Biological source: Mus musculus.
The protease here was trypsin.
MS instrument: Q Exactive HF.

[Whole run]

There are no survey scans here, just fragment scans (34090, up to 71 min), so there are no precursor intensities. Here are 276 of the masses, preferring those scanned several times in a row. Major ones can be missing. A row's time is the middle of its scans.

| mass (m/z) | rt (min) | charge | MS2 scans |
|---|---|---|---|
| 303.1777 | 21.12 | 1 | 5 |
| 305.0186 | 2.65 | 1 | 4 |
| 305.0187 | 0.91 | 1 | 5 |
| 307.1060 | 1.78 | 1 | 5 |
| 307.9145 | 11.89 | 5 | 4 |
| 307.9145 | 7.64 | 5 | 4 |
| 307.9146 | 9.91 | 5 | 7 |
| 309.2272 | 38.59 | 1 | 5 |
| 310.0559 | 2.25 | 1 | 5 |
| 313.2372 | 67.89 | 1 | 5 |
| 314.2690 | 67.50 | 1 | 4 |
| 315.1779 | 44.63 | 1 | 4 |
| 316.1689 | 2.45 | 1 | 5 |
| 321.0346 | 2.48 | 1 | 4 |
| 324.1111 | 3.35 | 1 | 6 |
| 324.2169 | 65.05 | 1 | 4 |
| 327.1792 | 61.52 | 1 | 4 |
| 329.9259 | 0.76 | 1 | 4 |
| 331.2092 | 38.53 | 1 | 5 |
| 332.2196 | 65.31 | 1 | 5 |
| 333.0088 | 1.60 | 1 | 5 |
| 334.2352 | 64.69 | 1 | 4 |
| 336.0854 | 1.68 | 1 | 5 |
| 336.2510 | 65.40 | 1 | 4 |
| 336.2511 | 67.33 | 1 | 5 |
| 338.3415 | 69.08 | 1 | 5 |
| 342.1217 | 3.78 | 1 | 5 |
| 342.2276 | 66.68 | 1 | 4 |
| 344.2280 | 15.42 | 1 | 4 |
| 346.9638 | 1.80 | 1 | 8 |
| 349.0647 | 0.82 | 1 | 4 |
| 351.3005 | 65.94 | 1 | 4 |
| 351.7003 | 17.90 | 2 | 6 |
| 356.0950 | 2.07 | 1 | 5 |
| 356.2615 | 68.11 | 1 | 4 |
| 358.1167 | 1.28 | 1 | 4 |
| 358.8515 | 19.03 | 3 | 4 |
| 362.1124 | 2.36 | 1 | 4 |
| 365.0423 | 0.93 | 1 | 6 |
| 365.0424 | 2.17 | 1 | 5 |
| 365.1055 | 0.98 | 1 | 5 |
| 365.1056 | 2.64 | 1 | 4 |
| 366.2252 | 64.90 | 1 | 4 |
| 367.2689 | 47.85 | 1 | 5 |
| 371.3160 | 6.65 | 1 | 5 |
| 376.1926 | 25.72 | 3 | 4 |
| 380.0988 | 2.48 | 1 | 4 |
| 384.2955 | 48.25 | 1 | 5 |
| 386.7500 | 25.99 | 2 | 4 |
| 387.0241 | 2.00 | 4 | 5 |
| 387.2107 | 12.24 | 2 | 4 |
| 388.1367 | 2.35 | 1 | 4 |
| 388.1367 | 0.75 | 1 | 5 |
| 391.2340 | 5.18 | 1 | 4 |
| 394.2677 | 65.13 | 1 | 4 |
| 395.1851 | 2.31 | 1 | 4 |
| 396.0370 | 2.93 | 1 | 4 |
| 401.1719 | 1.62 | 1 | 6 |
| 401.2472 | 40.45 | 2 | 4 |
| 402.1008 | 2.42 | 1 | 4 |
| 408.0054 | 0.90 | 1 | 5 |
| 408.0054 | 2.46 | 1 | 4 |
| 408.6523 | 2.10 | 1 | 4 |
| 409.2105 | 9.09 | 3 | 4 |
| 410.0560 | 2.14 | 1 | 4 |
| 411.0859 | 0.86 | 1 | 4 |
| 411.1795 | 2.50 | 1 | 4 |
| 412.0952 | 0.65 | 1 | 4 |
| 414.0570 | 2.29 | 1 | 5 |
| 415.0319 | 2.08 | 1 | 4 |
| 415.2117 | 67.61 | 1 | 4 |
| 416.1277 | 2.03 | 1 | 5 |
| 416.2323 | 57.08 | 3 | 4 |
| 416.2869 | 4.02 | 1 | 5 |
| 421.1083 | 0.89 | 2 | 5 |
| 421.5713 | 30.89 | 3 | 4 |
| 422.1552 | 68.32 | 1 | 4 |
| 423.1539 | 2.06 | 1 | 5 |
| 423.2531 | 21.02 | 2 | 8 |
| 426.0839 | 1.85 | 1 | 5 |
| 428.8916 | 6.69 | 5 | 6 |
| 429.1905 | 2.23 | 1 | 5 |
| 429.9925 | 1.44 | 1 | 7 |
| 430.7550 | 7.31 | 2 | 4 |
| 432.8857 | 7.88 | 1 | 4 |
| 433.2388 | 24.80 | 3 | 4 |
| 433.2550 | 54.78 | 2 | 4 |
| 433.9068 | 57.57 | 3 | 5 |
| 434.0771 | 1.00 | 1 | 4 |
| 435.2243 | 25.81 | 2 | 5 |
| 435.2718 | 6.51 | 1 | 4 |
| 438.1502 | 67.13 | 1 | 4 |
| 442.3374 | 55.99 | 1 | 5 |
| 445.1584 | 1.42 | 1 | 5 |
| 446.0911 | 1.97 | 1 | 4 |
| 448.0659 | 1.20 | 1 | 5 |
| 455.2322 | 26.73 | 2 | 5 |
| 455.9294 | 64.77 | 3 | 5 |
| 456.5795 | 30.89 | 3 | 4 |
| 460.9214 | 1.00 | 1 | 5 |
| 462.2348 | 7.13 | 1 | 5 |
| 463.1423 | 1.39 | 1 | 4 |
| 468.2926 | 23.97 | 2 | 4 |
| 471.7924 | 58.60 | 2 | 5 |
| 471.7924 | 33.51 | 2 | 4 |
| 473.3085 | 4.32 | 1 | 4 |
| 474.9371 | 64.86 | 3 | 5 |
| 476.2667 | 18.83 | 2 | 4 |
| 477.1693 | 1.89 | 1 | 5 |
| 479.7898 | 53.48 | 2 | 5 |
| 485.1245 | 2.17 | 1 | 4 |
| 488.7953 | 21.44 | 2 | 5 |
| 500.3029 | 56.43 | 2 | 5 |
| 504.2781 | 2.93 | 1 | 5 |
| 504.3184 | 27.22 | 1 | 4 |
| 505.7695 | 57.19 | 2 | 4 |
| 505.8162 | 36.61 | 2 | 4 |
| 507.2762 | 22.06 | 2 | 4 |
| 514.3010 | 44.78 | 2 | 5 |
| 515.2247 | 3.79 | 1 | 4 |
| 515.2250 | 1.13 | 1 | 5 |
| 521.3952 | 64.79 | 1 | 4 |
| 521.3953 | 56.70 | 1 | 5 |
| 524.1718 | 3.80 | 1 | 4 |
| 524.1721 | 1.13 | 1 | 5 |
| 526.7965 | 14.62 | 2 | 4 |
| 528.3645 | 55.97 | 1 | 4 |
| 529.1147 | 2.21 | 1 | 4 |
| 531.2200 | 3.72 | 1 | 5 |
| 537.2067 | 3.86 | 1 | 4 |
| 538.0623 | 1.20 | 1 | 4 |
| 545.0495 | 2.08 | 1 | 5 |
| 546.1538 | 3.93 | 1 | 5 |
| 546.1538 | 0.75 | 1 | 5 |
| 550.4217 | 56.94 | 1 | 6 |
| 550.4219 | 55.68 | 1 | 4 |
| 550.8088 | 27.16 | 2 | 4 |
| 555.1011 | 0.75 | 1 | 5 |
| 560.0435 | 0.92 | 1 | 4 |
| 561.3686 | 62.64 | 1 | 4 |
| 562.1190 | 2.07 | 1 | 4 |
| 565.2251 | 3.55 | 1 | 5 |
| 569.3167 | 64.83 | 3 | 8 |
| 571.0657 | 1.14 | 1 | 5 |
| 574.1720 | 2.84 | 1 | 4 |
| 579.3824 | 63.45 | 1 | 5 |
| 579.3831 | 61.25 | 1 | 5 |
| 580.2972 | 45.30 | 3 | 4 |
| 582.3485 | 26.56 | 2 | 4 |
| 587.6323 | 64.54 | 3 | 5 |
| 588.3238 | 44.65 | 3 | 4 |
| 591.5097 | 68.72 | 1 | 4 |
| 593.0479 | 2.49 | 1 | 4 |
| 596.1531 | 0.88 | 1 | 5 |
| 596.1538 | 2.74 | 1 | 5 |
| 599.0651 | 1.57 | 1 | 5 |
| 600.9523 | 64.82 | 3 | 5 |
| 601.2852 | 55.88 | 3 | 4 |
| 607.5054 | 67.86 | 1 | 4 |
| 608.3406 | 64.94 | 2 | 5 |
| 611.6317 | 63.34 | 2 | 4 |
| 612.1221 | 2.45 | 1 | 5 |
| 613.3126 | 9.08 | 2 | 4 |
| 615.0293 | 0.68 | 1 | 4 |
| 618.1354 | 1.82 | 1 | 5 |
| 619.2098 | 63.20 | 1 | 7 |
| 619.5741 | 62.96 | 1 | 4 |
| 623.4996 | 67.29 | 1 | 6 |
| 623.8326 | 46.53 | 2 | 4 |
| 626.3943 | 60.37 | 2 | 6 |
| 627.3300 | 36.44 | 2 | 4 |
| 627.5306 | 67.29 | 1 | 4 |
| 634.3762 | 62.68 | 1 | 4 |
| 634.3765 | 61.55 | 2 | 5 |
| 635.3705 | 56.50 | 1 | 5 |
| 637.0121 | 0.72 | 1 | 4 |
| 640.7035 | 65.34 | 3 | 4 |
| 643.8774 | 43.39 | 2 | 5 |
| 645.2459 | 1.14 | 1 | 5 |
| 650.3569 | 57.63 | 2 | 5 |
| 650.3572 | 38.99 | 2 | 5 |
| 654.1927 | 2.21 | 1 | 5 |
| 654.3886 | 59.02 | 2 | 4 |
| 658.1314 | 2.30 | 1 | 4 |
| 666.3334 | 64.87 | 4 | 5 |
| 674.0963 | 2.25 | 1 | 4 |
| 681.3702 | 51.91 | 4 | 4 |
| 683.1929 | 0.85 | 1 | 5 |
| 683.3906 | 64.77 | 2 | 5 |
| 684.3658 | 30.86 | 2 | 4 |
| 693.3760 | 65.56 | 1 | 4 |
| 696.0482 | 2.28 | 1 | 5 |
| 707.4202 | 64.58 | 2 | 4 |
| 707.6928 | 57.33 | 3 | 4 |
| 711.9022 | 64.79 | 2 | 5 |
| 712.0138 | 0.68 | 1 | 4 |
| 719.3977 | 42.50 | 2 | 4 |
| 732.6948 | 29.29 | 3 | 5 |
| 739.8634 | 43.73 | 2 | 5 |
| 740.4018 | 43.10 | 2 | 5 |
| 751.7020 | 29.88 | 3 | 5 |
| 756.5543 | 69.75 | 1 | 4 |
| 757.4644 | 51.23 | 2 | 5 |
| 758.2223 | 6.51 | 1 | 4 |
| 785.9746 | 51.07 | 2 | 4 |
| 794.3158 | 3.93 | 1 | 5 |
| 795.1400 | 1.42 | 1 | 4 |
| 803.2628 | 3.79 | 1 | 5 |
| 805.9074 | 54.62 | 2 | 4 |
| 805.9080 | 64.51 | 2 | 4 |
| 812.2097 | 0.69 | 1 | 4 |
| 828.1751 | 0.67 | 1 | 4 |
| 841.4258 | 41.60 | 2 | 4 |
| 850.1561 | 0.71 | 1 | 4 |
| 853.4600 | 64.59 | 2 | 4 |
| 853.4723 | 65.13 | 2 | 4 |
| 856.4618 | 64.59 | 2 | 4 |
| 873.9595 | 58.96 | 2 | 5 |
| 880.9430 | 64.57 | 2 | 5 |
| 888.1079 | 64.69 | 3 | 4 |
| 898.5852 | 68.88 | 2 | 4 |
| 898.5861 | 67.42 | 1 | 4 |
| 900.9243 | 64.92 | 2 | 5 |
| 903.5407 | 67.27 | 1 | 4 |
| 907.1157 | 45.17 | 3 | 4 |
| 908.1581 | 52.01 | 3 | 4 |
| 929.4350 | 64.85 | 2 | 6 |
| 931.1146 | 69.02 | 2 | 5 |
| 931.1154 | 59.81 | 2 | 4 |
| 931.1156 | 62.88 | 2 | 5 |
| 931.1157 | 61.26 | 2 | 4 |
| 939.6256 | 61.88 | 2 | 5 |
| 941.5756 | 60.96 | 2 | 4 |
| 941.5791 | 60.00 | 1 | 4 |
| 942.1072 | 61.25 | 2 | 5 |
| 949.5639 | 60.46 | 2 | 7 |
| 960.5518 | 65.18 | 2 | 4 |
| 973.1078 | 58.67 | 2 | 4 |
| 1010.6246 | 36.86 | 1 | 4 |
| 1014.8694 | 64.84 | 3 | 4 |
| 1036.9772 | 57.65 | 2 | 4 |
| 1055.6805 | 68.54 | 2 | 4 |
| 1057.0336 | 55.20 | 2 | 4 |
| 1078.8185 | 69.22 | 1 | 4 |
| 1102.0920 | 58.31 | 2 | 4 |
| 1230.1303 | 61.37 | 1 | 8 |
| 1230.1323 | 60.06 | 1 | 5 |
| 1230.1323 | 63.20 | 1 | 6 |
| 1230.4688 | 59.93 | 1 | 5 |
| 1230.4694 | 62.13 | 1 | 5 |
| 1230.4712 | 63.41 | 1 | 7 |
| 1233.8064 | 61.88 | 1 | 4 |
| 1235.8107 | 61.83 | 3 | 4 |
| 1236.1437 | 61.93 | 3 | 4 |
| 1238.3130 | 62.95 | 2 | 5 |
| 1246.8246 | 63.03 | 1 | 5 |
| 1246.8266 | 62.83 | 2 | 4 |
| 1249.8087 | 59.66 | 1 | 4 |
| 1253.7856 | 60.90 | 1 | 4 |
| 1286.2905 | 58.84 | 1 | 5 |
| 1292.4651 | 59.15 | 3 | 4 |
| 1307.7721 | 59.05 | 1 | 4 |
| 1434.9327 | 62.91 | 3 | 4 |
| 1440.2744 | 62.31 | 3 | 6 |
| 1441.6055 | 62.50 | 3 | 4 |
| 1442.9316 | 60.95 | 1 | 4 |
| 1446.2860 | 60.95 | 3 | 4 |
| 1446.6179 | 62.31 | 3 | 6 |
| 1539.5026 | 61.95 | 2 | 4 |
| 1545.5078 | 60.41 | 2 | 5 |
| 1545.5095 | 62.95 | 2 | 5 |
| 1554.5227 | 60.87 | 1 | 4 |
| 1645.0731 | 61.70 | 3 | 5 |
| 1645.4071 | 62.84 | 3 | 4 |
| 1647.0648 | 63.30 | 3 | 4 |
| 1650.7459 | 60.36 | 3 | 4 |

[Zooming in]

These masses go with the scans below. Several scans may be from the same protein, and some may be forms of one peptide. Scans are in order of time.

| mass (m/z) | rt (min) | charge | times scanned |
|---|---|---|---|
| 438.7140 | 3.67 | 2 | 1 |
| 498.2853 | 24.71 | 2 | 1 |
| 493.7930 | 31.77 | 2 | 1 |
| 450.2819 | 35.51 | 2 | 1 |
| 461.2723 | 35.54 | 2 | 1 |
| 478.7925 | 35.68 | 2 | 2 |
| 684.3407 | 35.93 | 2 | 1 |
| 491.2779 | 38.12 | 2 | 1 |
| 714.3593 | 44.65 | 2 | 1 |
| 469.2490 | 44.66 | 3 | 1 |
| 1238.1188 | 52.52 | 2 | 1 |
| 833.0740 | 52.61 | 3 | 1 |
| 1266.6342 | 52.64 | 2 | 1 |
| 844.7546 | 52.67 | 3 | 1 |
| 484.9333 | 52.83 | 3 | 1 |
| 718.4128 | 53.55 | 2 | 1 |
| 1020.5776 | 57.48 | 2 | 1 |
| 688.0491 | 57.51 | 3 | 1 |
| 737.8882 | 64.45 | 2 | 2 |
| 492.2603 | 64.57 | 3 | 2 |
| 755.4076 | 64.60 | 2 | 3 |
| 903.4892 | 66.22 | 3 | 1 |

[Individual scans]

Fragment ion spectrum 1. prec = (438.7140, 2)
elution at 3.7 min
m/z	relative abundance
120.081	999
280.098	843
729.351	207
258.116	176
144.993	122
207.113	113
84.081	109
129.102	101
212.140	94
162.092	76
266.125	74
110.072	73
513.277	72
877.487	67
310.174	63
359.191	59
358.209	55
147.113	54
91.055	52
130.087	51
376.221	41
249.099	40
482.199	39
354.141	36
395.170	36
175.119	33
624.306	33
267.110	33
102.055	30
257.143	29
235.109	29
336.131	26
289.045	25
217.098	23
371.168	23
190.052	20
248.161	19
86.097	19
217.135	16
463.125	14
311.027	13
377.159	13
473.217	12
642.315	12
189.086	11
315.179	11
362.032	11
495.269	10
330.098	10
Best hit: FSEHQTK
Match confidence: very strong, 99%
Labelled peaks:
- 84.081: immonium K-NH3
- 102.055: immonium E
- 110.072: immonium H
- 120.081: immonium F
- 129.102: y(1)-H2O
- 130.087: y(1)-NH3
- 147.113: y(1)
- 207.113: a(2)
- 217.098: b(2)-H2O
- 235.109: b(2)
- 248.161: y(2)
- 249.099: internal EH-H2O
- 257.143: y(4) 2+
- 266.125: internal HQ
- 267.110: internal EH
- 336.131: internal SEH-H2O
- 354.141: internal SEH
- 358.209: y(3)-H2O
- 359.191: y(3)-NH3
- 376.221: y(3)
- 377.159: internal EHQ-H2O
- 395.170: internal EHQ
- 482.199: internal SEHQ
- 495.269: y(4)-H2O
- 513.277: y(4)
- 624.306: y(5)-H2O
- 642.315: y(5)
- 729.351: y(6)

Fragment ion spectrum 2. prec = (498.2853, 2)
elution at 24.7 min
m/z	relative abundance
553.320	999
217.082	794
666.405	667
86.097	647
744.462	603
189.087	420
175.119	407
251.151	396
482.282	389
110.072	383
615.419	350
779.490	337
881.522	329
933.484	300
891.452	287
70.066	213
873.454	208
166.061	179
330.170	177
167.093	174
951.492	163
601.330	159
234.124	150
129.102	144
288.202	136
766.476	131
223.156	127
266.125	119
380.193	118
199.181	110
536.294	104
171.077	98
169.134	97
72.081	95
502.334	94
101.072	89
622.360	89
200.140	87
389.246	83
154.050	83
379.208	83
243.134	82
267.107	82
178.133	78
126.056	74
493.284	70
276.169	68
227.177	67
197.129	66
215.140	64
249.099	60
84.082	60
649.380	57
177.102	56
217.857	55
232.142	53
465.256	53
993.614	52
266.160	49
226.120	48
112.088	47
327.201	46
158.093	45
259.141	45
Best hit: SELLAH[Carbamidomethyl]LR
Match confidence: strong, 90%
Labelled peaks:
- 86.097: immonium L/I
- 110.072: immonium H
- 112.088: immonium R-NH3
- 158.093: y(1)-NH3
- 175.119: y(1)
- 189.087: a(2)
- 199.181: internal LL-CO
- 215.140: internal EL-CO
- 217.082: b(2)
- 227.177: internal LL
- 243.134: internal EL
- 266.125: internal AH[Carbamidomethyl]
- 288.202: y(2)
- 330.170: b(3)
- 379.208: internal LAH[Carbamidomethyl]
- 465.256: y(3)-NH3
- 482.282: y(3)
- 536.294: y(4)-NH3
- 553.320: y(4)
- 649.380: y(5)-NH3
- 666.405: y(5)
- 779.490: y(6)

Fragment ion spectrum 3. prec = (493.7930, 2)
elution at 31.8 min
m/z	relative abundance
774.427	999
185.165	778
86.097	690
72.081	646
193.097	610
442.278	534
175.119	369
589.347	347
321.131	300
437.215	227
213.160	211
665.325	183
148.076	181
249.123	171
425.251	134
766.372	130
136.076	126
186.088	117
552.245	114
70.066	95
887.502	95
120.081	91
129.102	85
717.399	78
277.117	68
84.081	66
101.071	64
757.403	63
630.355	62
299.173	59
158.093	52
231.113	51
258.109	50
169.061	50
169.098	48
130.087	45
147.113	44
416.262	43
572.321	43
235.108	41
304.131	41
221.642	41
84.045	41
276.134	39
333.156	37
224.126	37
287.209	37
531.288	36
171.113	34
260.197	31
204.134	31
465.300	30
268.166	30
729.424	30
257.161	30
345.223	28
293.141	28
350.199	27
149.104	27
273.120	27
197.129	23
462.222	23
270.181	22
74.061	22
Best hit: VLGQFPAVR
Match confidence: very strong, 99%
Labelled peaks:
- 70.066: immonium P
- 72.081: immonium V
- 84.045: immonium Q-NH3
- 86.097: immonium L/I
- 101.071: immonium Q
- 120.081: immonium F
- 158.093: y(1)-NH3
- 169.098: internal PA
- 171.113: internal LG
- 175.119: y(1)
- 185.165: a(2)
- 186.088: internal GQ
- 213.160: b(2)
- 221.642: y(4) 2+
- 257.161: y(2)-NH3
- 268.166: internal PAV
- 270.181: b(3)
- 276.134: internal QF
- 299.173: internal LGQ
- 333.156: internal GQF
- 345.223: y(3)
- 425.251: y(4)-NH3
- 442.278: y(4)
- 572.321: y(5)-NH3
- 589.347: y(5)
- 717.399: y(6)
- 757.403: y(7)-NH3
- 774.427: y(7)
- 887.502: y(8)

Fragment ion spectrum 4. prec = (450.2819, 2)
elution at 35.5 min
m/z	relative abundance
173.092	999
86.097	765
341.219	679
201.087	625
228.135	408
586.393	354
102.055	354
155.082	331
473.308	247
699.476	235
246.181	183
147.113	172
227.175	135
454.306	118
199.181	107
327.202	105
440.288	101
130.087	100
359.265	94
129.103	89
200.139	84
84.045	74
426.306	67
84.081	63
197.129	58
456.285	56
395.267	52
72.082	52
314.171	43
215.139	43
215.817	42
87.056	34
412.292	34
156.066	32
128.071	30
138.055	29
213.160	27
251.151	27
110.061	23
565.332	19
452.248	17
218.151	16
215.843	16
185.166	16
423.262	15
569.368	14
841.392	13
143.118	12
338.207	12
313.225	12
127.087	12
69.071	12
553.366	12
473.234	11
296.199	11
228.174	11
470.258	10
Best hit: AEILNLVK
Match confidence: very strong, 99%
Labelled peaks:
- 72.082: immonium V
- 84.045: immonium E-H2O
- 84.081: immonium K-NH3
- 86.097: immonium L/I
- 87.056: immonium N
- 102.055: immonium E
- 129.103: y(1)-H2O
- 130.087: y(1)-NH3
- 147.113: y(1)
- 173.092: a(2)
- 185.166: internal LV-CO
- 199.181: internal IL-CO
- 200.139: internal LN-CO
- 201.087: b(2)
- 213.160: internal LV
- 227.175: internal IL
- 228.135: internal LN
- 246.181: y(2)
- 314.171: b(3)
- 327.202: internal NLV
- 341.219: internal ILN
- 359.265: y(3)
- 440.288: internal LNLV
- 454.306: internal ILNL
- 456.285: y(4)-NH3
- 470.258: internal EILN
- 473.308: y(4)
- 569.368: y(5)-NH3
- 586.393: y(5)
- 699.476: y(6)

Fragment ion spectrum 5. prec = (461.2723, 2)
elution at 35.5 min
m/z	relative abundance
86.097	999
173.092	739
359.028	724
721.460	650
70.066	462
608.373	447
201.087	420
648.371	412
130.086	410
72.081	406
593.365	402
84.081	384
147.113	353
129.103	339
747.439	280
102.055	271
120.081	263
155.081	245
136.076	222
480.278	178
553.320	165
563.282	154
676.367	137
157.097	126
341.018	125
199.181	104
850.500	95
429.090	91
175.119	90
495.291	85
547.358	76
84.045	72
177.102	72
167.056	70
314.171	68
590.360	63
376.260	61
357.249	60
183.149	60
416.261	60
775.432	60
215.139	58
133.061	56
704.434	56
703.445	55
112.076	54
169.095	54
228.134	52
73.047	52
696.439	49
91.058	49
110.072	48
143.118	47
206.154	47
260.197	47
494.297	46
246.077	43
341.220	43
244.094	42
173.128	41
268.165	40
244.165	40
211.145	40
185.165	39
Best hit: no confident match

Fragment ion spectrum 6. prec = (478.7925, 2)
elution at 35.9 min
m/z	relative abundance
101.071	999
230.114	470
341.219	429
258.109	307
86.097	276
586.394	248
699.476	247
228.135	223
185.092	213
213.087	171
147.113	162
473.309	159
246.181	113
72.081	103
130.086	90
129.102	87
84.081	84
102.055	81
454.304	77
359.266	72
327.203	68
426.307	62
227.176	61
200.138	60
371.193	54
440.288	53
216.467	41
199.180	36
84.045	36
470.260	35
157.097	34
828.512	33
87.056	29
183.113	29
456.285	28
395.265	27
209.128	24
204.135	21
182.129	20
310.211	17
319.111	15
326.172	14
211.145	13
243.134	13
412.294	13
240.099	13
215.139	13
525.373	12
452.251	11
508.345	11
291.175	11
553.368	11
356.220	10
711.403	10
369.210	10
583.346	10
Relative to scan 4, the neutral mass is about 57.02 Da heavier. Recurring here: that scan's y(1), y(2), y(3), y(4), y(5) and y(6). Shifted by that mass: scan 4's b(2) to 258.109, b(3) to 371.193.
Best hit: [Carbamidomethyl]-AEILNLVK
Match confidence: strong, 85%
Labelled peaks:
- 72.081: immonium V
- 84.045: immonium E-H2O
- 84.081: immonium K-NH3
- 86.097: immonium L/I
- 87.056: immonium N
- 101.071: a(1)
- 102.055: immonium E
- 129.102: y(1)-H2O
- 130.086: y(1)-NH3
- 147.113: y(1)
- 199.180: internal IL-CO
- 200.138: internal LN-CO
- 215.139: internal EI-CO
- 227.176: internal IL
- 228.135: internal LN
- 230.114: a(2)
- 240.099: b(2)-H2O
- 243.134: internal EI
- 246.181: y(2)
- 258.109: b(2)
- 327.203: internal NLV
- 341.219: internal ILN
- 356.220: internal EIL
- 359.266: y(3)
- 371.193: b(3)
- 440.288: internal LNLV
- 454.304: internal ILNL
- 456.285: y(4)-NH3
- 470.260: internal EILN
- 473.309: y(4)
- 586.394: y(5)
- 699.476: y(6)
- 711.403: b(6)
- 828.512: y(7)

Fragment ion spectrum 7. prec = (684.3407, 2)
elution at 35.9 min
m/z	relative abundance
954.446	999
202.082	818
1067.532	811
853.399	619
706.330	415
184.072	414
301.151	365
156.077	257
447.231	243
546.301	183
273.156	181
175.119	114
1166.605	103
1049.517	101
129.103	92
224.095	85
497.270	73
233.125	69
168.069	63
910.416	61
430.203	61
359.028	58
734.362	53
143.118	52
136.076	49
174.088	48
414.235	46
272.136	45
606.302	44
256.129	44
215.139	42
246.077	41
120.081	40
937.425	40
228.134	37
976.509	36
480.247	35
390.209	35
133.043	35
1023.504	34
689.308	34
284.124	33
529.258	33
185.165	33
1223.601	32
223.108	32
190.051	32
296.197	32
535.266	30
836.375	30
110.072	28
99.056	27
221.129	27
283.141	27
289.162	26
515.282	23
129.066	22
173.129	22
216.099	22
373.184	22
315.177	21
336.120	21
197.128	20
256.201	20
Best hit: [Carbamidomethyl]-SGVLTFC[Carbamidomethyl]VGTNR
Match confidence: moderate, 75%
Labelled peaks:
- 120.081: immonium F
- 133.043: immonium C(cam)
- 174.088: a(2)
- 175.119: y(1)
- 184.072: b(2)-H2O
- 197.128: internal LT-H2O
- 202.082: b(2)
- 215.139: internal LT
- 216.099: internal TN
- 272.136: y(2)-NH3
- 273.156: a(3)
- 283.141: b(3)-H2O
- 289.162: y(2)
- 301.151: b(3)
- 373.184: y(3)-NH3
- 390.209: y(3)
- 414.235: b(4)
- 430.203: y(4)-NH3
- 447.231: y(4)
- 497.270: b(5)-H2O
- 515.282: b(5)
- 546.301: y(5)
- 689.308: y(6)-NH3
- 706.330: y(6)
- 836.375: y(7)-NH3
- 853.399: y(7)
- 937.425: y(8)-NH3
- 954.446: y(8)
- 1049.517: y(9)-H2O
- 1067.532: y(9)
- 1166.605: y(10)

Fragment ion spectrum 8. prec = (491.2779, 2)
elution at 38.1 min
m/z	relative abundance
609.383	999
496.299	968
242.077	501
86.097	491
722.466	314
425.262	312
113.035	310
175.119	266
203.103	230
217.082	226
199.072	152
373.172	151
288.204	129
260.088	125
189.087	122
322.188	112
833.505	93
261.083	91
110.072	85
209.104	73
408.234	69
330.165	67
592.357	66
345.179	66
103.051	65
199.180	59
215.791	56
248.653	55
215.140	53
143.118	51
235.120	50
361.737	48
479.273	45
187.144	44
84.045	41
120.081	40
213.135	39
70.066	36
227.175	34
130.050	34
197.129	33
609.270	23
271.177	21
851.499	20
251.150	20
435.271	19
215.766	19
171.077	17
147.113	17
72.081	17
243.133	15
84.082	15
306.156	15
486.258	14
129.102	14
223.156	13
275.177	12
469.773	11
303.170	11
Best hit: [Carbamyl]-SELLAHLR
Match confidence: strong, 90%
Labelled peaks:
- 84.045: immonium E-H2O
- 86.097: immonium L/I
- 103.051: a(1)
- 110.072: immonium H
- 175.119: y(1)
- 199.180: internal LL-CO
- 209.104: internal AH
- 215.140: internal EL-CO
- 223.156: internal HL-CO
- 227.175: internal LL
- 242.077: b(2)-H2O
- 243.133: internal EL
- 248.653: y(4) 2+
- 251.150: internal HL
- 260.088: b(2)
- 271.177: y(2)-NH3
- 288.204: y(2)
- 322.188: internal LAH
- 345.179: a(3)
- 361.737: y(6) 2+
- 373.172: b(3)
- 408.234: y(3)-NH3
- 425.262: y(3)
- 435.271: internal LLAH
- 479.273: y(4)-NH3
- 486.258: b(4)
- 496.299: y(4)
- 592.357: y(5)-NH3
- 609.383: y(5)
- 722.466: y(6)
- 833.505: y(7)-H2O

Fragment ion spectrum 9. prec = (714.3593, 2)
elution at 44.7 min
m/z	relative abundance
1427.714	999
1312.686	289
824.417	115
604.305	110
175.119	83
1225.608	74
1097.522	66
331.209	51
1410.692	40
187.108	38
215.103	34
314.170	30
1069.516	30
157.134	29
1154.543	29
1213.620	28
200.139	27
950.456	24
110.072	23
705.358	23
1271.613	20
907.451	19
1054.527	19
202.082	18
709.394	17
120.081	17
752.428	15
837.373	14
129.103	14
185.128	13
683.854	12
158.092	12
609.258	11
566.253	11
Best hit: DVVFLIDGSEGVR, carrying a sodium ion in place of a proton (+21.982 Da) at an undetermined site
Match confidence: strong, 90%
Labelled peaks:
- 120.081: immonium F
- 158.092: y(1)-NH3
- 175.119: y(1)
- 187.108: a(2)
- 215.103: b(2)
- 314.170: b(3)
- 331.209: y(3)
- 604.305: y(6)
- 705.358: p-H2O 2+
- 824.417: b(7)
- 837.373: y(8)-NH3
- 950.456: b(9)-H2O
- 1069.516: a(10)
- 1097.522: b(10)
- 1154.543: b(11)
- 1213.620: y(11)
- 1312.686: y(12)
- 1427.714: p

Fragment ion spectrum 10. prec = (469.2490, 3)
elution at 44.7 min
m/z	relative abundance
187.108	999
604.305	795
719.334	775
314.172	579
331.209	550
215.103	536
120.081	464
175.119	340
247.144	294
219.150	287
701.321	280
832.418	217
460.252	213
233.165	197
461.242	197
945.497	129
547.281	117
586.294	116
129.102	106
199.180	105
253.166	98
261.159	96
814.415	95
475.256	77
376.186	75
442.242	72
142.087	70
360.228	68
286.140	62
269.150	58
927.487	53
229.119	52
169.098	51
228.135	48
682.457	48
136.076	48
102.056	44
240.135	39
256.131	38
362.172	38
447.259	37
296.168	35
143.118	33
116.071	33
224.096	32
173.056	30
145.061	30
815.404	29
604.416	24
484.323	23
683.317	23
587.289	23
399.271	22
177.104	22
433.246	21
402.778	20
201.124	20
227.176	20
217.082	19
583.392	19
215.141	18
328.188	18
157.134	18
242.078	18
Against scan 9, the neutral mass is about 21.98 Da lighter. Shared peaks include scan 9's b(2), b(3), y(1), y(3) and y(6).
Best hit: DVVFLIDGSEGVR
Match confidence: very strong, 99%
Labelled peaks:
- 102.056: immonium E
- 120.081: immonium F
- 145.061: internal GS
- 173.056: internal DG
- 175.119: y(1)
- 187.108: a(2)
- 199.180: internal LI-CO
- 201.124: internal ID-CO
- 215.103: b(2)
- 217.082: internal SE
- 219.150: internal VF-CO
- 227.176: internal LI
- 229.119: internal ID
- 233.165: internal FL-CO
- 247.144: internal VF
- 261.159: internal FL
- 286.140: internal IDG
- 314.172: b(3)
- 331.209: y(3)
- 360.228: internal VFL
- 433.246: a(4)
- 442.242: y(4)-H2O
- 460.252: y(4)
- 461.242: b(4)
- 547.281: y(5)
- 586.294: y(6)-H2O
- 604.305: y(6)
- 701.321: y(7)-H2O
- 719.334: y(7)
- 832.418: y(8)
- 927.487: y(9)-H2O
- 945.497: y(9)

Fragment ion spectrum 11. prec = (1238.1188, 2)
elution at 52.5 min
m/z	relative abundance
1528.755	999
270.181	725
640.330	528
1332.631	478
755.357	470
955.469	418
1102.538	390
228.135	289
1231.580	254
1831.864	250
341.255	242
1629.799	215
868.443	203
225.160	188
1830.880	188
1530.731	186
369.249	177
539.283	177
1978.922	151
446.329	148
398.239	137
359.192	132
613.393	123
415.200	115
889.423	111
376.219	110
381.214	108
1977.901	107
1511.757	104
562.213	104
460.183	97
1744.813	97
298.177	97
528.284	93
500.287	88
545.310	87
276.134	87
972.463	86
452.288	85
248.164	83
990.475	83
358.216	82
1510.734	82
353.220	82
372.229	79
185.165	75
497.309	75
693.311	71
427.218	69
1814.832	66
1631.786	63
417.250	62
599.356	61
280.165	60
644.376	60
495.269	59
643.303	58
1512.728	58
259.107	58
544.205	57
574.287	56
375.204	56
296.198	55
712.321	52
Best hit: VGLVQFSDTPVTEFSLDTYQTK
Match confidence: very strong, 99%
Labelled peaks:
- 228.135: internal VQ
- 270.181: b(3)
- 276.134: internal QF
- 280.165: internal TPV-H2O
- 298.177: internal TPV
- 341.255: a(4)
- 359.192: y(3)-NH3
- 369.249: b(4)
- 375.204: internal VQF
- 376.219: y(3)
- 398.239: internal GLVQ
- 427.218: internal PVTE
- 497.309: b(5)
- 539.283: y(4)
- 574.287: internal PVTEF
- 640.330: y(5)
- 644.376: b(6)
- 755.357: y(6)
- 868.443: y(7)
- 955.469: y(8)
- 1102.538: y(9)
- 1231.580: y(10)
- 1332.631: y(11)
- 1510.734: y(13)-H2O
- 1528.755: y(13)
- 1629.799: y(14)
- 1744.813: y(15)
- 1814.832: y(16)-NH3
- 1831.864: y(16)
- 1978.922: y(17)

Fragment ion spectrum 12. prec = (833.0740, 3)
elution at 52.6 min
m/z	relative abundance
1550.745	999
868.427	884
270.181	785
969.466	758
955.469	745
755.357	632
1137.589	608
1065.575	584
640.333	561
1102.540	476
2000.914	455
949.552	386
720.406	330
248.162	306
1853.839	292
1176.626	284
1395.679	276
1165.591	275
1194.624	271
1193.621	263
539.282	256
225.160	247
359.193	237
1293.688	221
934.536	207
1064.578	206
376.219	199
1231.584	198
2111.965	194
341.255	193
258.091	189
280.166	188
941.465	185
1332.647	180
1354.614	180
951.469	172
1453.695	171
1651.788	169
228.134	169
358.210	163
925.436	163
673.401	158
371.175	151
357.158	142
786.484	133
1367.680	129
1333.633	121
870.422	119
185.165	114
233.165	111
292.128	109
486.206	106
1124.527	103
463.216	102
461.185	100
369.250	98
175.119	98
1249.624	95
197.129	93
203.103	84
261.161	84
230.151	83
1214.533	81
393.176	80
Best hit: unknown

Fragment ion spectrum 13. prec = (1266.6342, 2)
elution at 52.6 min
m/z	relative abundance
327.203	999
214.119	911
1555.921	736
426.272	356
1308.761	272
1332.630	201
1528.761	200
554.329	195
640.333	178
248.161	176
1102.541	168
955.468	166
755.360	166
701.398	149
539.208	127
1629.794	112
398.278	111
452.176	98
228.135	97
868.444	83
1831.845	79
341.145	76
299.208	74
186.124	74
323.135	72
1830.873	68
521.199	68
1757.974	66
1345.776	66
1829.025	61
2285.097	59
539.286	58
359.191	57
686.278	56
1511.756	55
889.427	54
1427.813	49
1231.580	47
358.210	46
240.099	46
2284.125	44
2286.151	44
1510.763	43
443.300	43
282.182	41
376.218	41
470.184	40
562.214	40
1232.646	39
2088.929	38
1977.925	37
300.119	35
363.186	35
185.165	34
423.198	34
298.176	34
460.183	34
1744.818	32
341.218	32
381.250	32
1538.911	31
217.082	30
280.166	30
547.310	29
Against scan 11, the neutral mass is about 57.03 Da heavier. Shared peaks include that scan's y(8), y(9), y(10), y(11), y(13), y(14), y(15) and y(16). Shifted by that mass: scan 11's b(4) to 426.272, b(5) to 554.329, b(6) to 701.398.
Best hit: [Carbamidomethyl]-VGLVQFSDTPVTEFSLDTYQTK
Match confidence: moderate, 75%
Labelled peaks:
- 186.124: a(2)
- 214.119: b(2)
- 217.082: internal DT
- 228.135: internal VQ
- 248.161: y(2)
- 280.166: internal TPV-H2O
- 298.176: internal TPV
- 299.208: a(3)
- 327.203: b(3)
- 341.218: internal LVQ
- 358.210: y(3)-H2O
- 359.191: y(3)-NH3
- 376.218: y(3)
- 398.278: a(4)
- 426.272: b(4)
- 539.286: y(4)
- 554.329: b(5)
- 640.333: y(5)
- 701.398: b(6)
- 755.360: y(6)
- 868.444: y(7)
- 955.468: y(8)
- 1102.541: y(9)
- 1231.580: y(10)
- 1332.630: y(11)
- 1510.763: y(13)-H2O
- 1511.756: y(13)-H2O isotope
- 1528.761: y(13)
- 1629.794: y(14)
- 1744.818: y(15)
- 1831.845: y(16)
- 2285.097: b(20)

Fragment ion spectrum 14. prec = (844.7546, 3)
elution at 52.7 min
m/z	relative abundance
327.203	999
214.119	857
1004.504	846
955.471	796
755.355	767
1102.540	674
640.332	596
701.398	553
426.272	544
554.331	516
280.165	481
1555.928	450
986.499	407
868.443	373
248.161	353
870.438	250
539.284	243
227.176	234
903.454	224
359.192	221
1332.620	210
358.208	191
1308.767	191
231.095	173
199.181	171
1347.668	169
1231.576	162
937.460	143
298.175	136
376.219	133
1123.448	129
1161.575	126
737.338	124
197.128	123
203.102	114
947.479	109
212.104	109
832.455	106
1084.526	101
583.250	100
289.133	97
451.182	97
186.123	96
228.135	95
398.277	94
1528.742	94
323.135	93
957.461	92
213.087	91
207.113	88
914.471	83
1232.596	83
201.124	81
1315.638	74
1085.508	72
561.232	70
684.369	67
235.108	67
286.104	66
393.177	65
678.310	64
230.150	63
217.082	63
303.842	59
Relative to scan 11, this peptide measures about 57.02 Da heavier. Recurring here: that scan's y(5), y(6), y(7), y(8), y(9), y(10), y(11) and y(13). Moved by the same mass: scan 11's b(3) to 327.203, b(4) to 426.272, b(5) to 554.331, b(6) to 701.398.
Best hit: [Carbamidomethyl]-VGLVQFSDTPVTEFSLDTYQTK
Match confidence: moderate, 75%
Labelled peaks:
- 186.123: a(2)
- 197.128: internal PV
- 201.124: internal VT
- 207.113: internal FS-CO
- 214.119: b(2)
- 217.082: internal DT
- 228.135: internal VQ
- 230.150: y(2)-H2O
- 235.108: internal FS
- 248.161: y(2)
- 280.165: internal TPV-H2O
- 298.175: internal TPV
- 327.203: b(3)
- 358.208: y(3)-H2O
- 359.192: y(3)-NH3
- 376.219: y(3)
- 393.177: internal TYQ
- 398.277: a(4)
- 426.272: b(4)
- 451.182: internal FSDT
- 539.284: y(4)
- 554.331: b(5)
- 640.332: y(5)
- 684.369: b(6)-NH3
- 701.398: b(6)
- 737.338: y(6)-H2O
- 755.355: y(6)
- 868.443: y(7)
- 903.454: b(8)
- 937.460: y(8)-H2O
- 955.471: y(8)
- 986.499: b(9)-H2O
- 1004.504: b(9)
- 1084.526: b(10)-NH3
- 1085.508: y(9)-NH3
- 1102.540: y(9)
- 1231.576: y(10)
- 1332.620: y(11)
- 1528.742: y(13)

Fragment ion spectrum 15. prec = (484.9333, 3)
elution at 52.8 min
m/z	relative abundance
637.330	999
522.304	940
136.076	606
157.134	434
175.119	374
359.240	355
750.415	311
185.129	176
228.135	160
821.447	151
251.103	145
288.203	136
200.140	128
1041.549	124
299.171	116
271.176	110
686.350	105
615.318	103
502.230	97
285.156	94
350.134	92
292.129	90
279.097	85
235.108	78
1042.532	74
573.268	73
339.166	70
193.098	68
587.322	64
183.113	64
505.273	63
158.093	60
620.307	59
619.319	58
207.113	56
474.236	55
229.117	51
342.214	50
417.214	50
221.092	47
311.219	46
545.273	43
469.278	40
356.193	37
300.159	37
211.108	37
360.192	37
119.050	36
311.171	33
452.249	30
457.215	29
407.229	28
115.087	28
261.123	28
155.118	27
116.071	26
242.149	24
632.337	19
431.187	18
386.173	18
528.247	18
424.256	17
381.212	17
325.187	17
Best hit: ALNLGYALDYALR
Match confidence: very strong, 99%
Labelled peaks:
- 136.076: immonium Y
- 157.134: a(2)
- 158.093: y(1)-NH3
- 175.119: y(1)
- 185.129: b(2)
- 193.098: internal GY-CO
- 200.140: internal LN-CO
- 207.113: internal YA-CO
- 221.092: internal GY
- 228.135: internal LN
- 229.117: internal LD
- 235.108: internal YA
- 251.103: internal DY-CO
- 271.176: a(3)
- 279.097: internal DY
- 285.156: internal NLG
- 288.203: y(2)
- 292.129: internal GYA
- 299.171: b(3)
- 342.214: y(3)-NH3
- 350.134: internal DYA
- 359.240: y(3)
- 452.249: b(5)-NH3
- 469.278: b(5)
- 505.273: y(4)-NH3
- 522.304: y(4)
- 615.318: b(6)-NH3
- 619.319: y(5)-H2O
- 620.307: y(5)-NH3
- 632.337: b(6)
- 637.330: y(5)
- 686.350: b(7)-NH3
- 750.415: y(6)
- 821.447: y(7)

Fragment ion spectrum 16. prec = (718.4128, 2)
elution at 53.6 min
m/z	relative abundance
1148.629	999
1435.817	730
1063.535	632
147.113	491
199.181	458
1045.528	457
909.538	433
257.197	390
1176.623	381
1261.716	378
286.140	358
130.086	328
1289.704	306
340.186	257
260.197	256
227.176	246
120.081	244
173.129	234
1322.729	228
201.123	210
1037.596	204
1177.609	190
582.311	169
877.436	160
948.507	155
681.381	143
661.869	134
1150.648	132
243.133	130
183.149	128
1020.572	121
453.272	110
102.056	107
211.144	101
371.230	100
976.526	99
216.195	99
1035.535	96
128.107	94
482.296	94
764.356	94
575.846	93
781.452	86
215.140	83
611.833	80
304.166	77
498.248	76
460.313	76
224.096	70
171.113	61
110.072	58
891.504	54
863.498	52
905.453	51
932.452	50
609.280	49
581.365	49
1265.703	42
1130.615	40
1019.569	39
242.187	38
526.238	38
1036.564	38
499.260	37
Best hit: no confident match

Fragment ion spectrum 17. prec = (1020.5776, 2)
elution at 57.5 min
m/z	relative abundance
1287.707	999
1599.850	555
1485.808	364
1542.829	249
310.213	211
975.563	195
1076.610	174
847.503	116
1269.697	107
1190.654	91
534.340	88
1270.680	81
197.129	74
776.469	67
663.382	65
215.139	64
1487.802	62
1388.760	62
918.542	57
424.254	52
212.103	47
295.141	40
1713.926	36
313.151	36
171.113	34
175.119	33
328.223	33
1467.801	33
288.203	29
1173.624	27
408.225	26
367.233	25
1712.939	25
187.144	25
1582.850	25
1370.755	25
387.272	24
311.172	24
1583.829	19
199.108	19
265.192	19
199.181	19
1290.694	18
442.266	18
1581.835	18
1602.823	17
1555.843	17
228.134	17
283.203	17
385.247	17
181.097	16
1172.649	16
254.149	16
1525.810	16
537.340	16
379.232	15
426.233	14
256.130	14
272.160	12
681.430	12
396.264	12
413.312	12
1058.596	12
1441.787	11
Best hit: LTLLGGPTPNTGAALEFVLR
Match confidence: very strong, 99%
Labelled peaks:
- 171.113: internal LG
- 175.119: y(1)
- 181.097: internal PT-H2O
- 187.144: a(2)
- 197.129: b(2)-H2O
- 199.108: internal PT
- 212.103: internal PN
- 215.139: b(2)
- 228.134: internal LGG
- 256.130: internal GPT
- 288.203: y(2)
- 295.141: internal TPN-H2O
- 310.213: b(3)-H2O
- 313.151: internal TPN
- 328.223: b(3)
- 385.247: internal TLLG
- 387.272: y(3)
- 534.340: y(4)
- 537.340: b(6)-H2O
- 663.382: y(5)
- 776.469: y(6)
- 847.503: y(7)
- 918.542: y(8)
- 975.563: y(9)
- 1058.596: y(10)-H2O
- 1076.610: y(10)
- 1172.649: y(11)-H2O
- 1173.624: y(11)-NH3
- 1190.654: y(11)
- 1269.697: y(12)-H2O
- 1270.680: y(12)-NH3
- 1287.707: y(12)
- 1370.755: y(13)-H2O
- 1388.760: y(13)
- 1467.801: y(14)-H2O
- 1485.808: y(14)
- 1525.810: y(15)-NH3
- 1542.829: y(15)
- 1581.835: y(16)-H2O
- 1582.850: y(16)-H2O isotope
- 1599.850: y(16)
- 1712.939: y(17)

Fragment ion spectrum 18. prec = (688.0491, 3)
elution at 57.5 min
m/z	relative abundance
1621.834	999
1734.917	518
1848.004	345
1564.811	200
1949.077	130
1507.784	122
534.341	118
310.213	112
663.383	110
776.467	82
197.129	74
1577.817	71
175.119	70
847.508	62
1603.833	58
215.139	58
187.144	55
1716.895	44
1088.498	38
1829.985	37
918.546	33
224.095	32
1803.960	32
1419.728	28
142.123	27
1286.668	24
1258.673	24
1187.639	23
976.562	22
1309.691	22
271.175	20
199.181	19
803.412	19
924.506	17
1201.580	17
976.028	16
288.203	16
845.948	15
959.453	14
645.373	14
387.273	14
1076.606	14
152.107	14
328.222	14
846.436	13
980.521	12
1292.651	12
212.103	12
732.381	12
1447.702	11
Best hit: no reliable match

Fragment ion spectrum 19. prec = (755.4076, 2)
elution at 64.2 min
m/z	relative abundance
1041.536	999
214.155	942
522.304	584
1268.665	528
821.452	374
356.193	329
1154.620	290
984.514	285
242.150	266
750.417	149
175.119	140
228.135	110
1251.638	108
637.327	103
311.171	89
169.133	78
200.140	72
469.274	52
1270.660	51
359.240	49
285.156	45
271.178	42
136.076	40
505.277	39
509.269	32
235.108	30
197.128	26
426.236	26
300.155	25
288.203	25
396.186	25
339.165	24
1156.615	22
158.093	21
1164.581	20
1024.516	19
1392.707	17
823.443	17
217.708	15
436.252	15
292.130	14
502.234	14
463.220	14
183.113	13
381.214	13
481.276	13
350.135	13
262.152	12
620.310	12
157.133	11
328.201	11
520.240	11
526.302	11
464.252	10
Against scan 15, this peptide measures about 57.02 Da heavier. Shared peaks include that scan's y(1), y(2), y(3), y(4), y(5), y(6) and y(7). Moved by the same mass: scan 15's b(2) to 242.150, b(3) to 356.193, b(5) to 526.302.
Best hit: [Carbamidomethyl]-ALNLGYALDYALR
Match confidence: weak, 60%
Labelled peaks:
- 136.076: immonium Y
- 158.093: y(1)-NH3
- 175.119: y(1)
- 200.140: internal LN-CO
- 214.155: a(2)
- 228.135: internal LN
- 235.108: internal YA
- 242.150: b(2)
- 271.178: y(2)-NH3
- 285.156: internal NLG
- 288.203: y(2)
- 292.130: internal GYA
- 300.155: internal ALD
- 328.201: a(3)
- 339.165: b(3)-NH3
- 350.135: internal DYA
- 356.193: b(3)
- 359.240: y(3)
- 463.220: internal YALD
- 469.274: b(4)
- 505.277: y(4)-NH3
- 509.269: b(5)-NH3
- 522.304: y(4)
- 526.302: b(5)
- 620.310: y(5)-NH3
- 637.327: y(5)
- 750.417: y(6)
- 821.452: y(7)
- 984.514: y(8)
- 1024.516: y(9)-NH3
- 1041.536: y(9)
- 1154.620: y(10)
- 1251.638: y(11)-NH3
- 1268.665: y(11)

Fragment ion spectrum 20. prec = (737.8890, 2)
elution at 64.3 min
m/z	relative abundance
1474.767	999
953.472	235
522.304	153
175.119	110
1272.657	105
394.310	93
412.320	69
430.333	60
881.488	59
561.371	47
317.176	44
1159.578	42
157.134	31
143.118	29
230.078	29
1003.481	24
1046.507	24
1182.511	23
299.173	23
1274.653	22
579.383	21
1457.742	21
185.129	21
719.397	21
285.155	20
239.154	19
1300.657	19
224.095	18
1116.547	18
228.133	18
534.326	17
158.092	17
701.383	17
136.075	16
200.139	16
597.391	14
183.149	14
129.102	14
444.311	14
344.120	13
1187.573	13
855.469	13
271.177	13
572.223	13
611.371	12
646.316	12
Against scan 15, this peptide measures about 21.99 Da heavier. The peaks in common include scan 15's b(2), b(3), y(1) and y(4).
Best hit: ALNLGYALDYALR plus a sodium ion in place of a proton (+21.982 Da), site not determined
Match confidence: strong, 90%
Labelled peaks:
- 136.075: immonium Y
- 157.134: a(2)
- 158.092: y(1)-NH3
- 175.119: y(1)
- 185.129: b(2)
- 271.177: a(3)
- 285.155: internal NLG
- 299.173: b(3)
- 522.304: y(4)
- 953.472: b(9)
- 1159.578: y(10)-NH3
- 1187.573: b(11)
- 1272.657: a(12)
- 1300.657: b(12)
- 1474.767: p

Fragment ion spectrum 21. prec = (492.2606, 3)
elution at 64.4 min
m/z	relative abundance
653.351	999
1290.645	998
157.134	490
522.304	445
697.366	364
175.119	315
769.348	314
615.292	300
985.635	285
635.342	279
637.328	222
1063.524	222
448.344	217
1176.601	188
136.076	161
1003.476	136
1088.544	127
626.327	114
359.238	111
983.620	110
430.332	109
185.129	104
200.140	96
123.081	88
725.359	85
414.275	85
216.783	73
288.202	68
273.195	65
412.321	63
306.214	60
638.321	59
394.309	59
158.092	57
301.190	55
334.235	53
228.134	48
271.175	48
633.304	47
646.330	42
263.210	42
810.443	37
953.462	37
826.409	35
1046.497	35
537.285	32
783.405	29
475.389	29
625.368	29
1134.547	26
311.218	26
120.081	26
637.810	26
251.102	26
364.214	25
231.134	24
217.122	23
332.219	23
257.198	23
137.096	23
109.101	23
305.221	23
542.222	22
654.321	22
Best hit: unknown

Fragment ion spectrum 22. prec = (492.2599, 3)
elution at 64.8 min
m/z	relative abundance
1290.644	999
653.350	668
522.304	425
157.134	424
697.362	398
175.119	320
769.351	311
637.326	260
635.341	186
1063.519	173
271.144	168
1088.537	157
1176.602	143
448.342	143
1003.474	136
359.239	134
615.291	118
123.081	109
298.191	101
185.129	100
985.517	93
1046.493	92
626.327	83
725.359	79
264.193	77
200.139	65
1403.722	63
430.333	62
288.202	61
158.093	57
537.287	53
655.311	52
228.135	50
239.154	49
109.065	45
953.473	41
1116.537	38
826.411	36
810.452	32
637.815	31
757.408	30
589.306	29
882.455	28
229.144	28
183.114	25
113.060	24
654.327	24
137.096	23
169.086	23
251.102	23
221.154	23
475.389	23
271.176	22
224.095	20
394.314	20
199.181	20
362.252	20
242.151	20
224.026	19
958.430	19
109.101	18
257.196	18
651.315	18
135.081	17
Best hit: no confident match

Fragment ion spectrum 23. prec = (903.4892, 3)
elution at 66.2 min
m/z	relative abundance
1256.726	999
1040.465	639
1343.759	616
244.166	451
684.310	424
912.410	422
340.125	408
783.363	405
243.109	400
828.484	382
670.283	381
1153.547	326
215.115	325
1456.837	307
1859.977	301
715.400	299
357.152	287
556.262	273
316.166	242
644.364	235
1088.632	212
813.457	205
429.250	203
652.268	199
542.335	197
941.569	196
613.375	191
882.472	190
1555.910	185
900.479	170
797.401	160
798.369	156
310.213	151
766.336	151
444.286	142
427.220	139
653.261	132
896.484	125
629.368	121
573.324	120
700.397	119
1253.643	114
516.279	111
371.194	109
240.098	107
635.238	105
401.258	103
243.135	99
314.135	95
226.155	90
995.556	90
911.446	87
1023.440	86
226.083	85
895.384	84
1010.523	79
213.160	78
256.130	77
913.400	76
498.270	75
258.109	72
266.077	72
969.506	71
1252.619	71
Best hit: [Carbamidomethyl]-NANPSELEQIVLSPAFILAAESLPK
Match confidence: very weak, 30%
Labelled peaks:
- 213.160: internal IV
- 215.115: a(2)
- 226.083: b(2)-NH3
- 226.155: y(2)-H2O
- 240.098: internal EQ-H2O
- 243.109: b(2)
- 243.135: internal EL
- 244.166: y(2)
- 256.130: internal SPA
- 258.109: internal EQ
- 314.135: internal PSE
- 316.166: internal PAF
- 340.125: b(3)-NH3
- 357.152: b(3)
- 371.194: internal LEQ
- 427.220: internal PSEL
- 429.250: internal PAFI
- 444.286: y(4)
- 542.335: internal PAFIL
- 556.262: internal PSELE
- 573.324: y(5)
- 613.375: internal PAFILA
- 644.364: y(6)
- 652.268: b(6)-H2O
- 670.283: b(6)
- 715.400: y(7)
- 766.336: b(7)-NH3
- 783.363: b(7)
- 828.484: y(8)
- 895.384: b(8)-NH3
- 912.410: b(8)
- 941.569: y(9)
- 1023.440: b(9)-NH3
- 1040.465: b(9)
- 1088.632: y(10)
- 1153.547: b(10)
- 1252.619: b(11)
- 1256.726: y(12)
- 1343.759: y(13)
- 1456.837: y(14)
- 1555.910: y(15)

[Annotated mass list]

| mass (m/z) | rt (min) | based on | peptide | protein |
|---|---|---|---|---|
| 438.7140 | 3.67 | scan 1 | FSEHQTK | Col6a3 |
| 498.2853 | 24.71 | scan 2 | SELLAH[Carbamidomethyl]LR | Col6a3 |
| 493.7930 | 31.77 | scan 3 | VLGQFPAVR | Col6a3 |
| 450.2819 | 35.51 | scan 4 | AEILNLVK | Col6a3 |
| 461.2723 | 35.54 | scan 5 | unassigned | - |
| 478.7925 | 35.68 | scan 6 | [Carbamidomethyl]-AEILNLVK | Col6a3 |
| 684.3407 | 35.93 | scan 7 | [Carbamidomethyl]-SGVLTFC[Carbamidomethyl]VGTNR (uncertain) | Col6a3, if the peptide is right |
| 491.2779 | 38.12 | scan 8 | [Carbamyl]-SELLAHLR | Col6a3 |
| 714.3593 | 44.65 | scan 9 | DVVFLIDGSEGVR with a sodium ion in place of a proton (+21.982 Da); the site is not settled | Col6a3 |
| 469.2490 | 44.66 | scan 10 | DVVFLIDGSEGVR | Col6a3 |
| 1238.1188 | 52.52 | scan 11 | VGLVQFSDTPVTEFSLDTYQTK | Col6a3 |
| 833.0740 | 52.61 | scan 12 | unassigned | - |
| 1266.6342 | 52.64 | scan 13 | [Carbamidomethyl]-VGLVQFSDTPVTEFSLDTYQTK (uncertain) | Col6a3, if the peptide is right |
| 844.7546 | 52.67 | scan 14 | [Carbamidomethyl]-VGLVQFSDTPVTEFSLDTYQTK (uncertain) | Col6a3, if the peptide is right |
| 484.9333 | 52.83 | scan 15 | ALNLGYALDYALR | Col6a3 |
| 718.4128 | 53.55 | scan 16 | unassigned | - |
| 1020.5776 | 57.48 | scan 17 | LTLLGGPTPNTGAALEFVLR | Col6a3 |
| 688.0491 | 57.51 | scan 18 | unassigned | - |
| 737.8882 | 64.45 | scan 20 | ALNLGYALDYALR with a sodium ion in place of a proton (+21.982 Da) (unlocalised) | Col6a3 |
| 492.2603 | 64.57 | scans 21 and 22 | unassigned | - |
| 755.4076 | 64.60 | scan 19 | [Carbamidomethyl]-ALNLGYALDYALR (uncertain) | Col6a3, if the peptide is right |
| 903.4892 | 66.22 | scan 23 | [Carbamidomethyl]-NANPSELEQIVLSPAFILAAESLPK (only a guess) | Col6a3, if the peptide is right |

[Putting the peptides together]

- Scans 1, 2, 3, 4, 6, 8, 9, 10, 11, 15, 17 and 20: 8 peptides of Collagen alpha-3(VI) chain (Col6a3, E9PWQ3). These scans cover residues 677-706, 847-855, 889-903, 912-924, 1026-1038 and 1095-1114 of its 3284 residues. Scans 7, 13, 14, 19 and 23 may belong here too.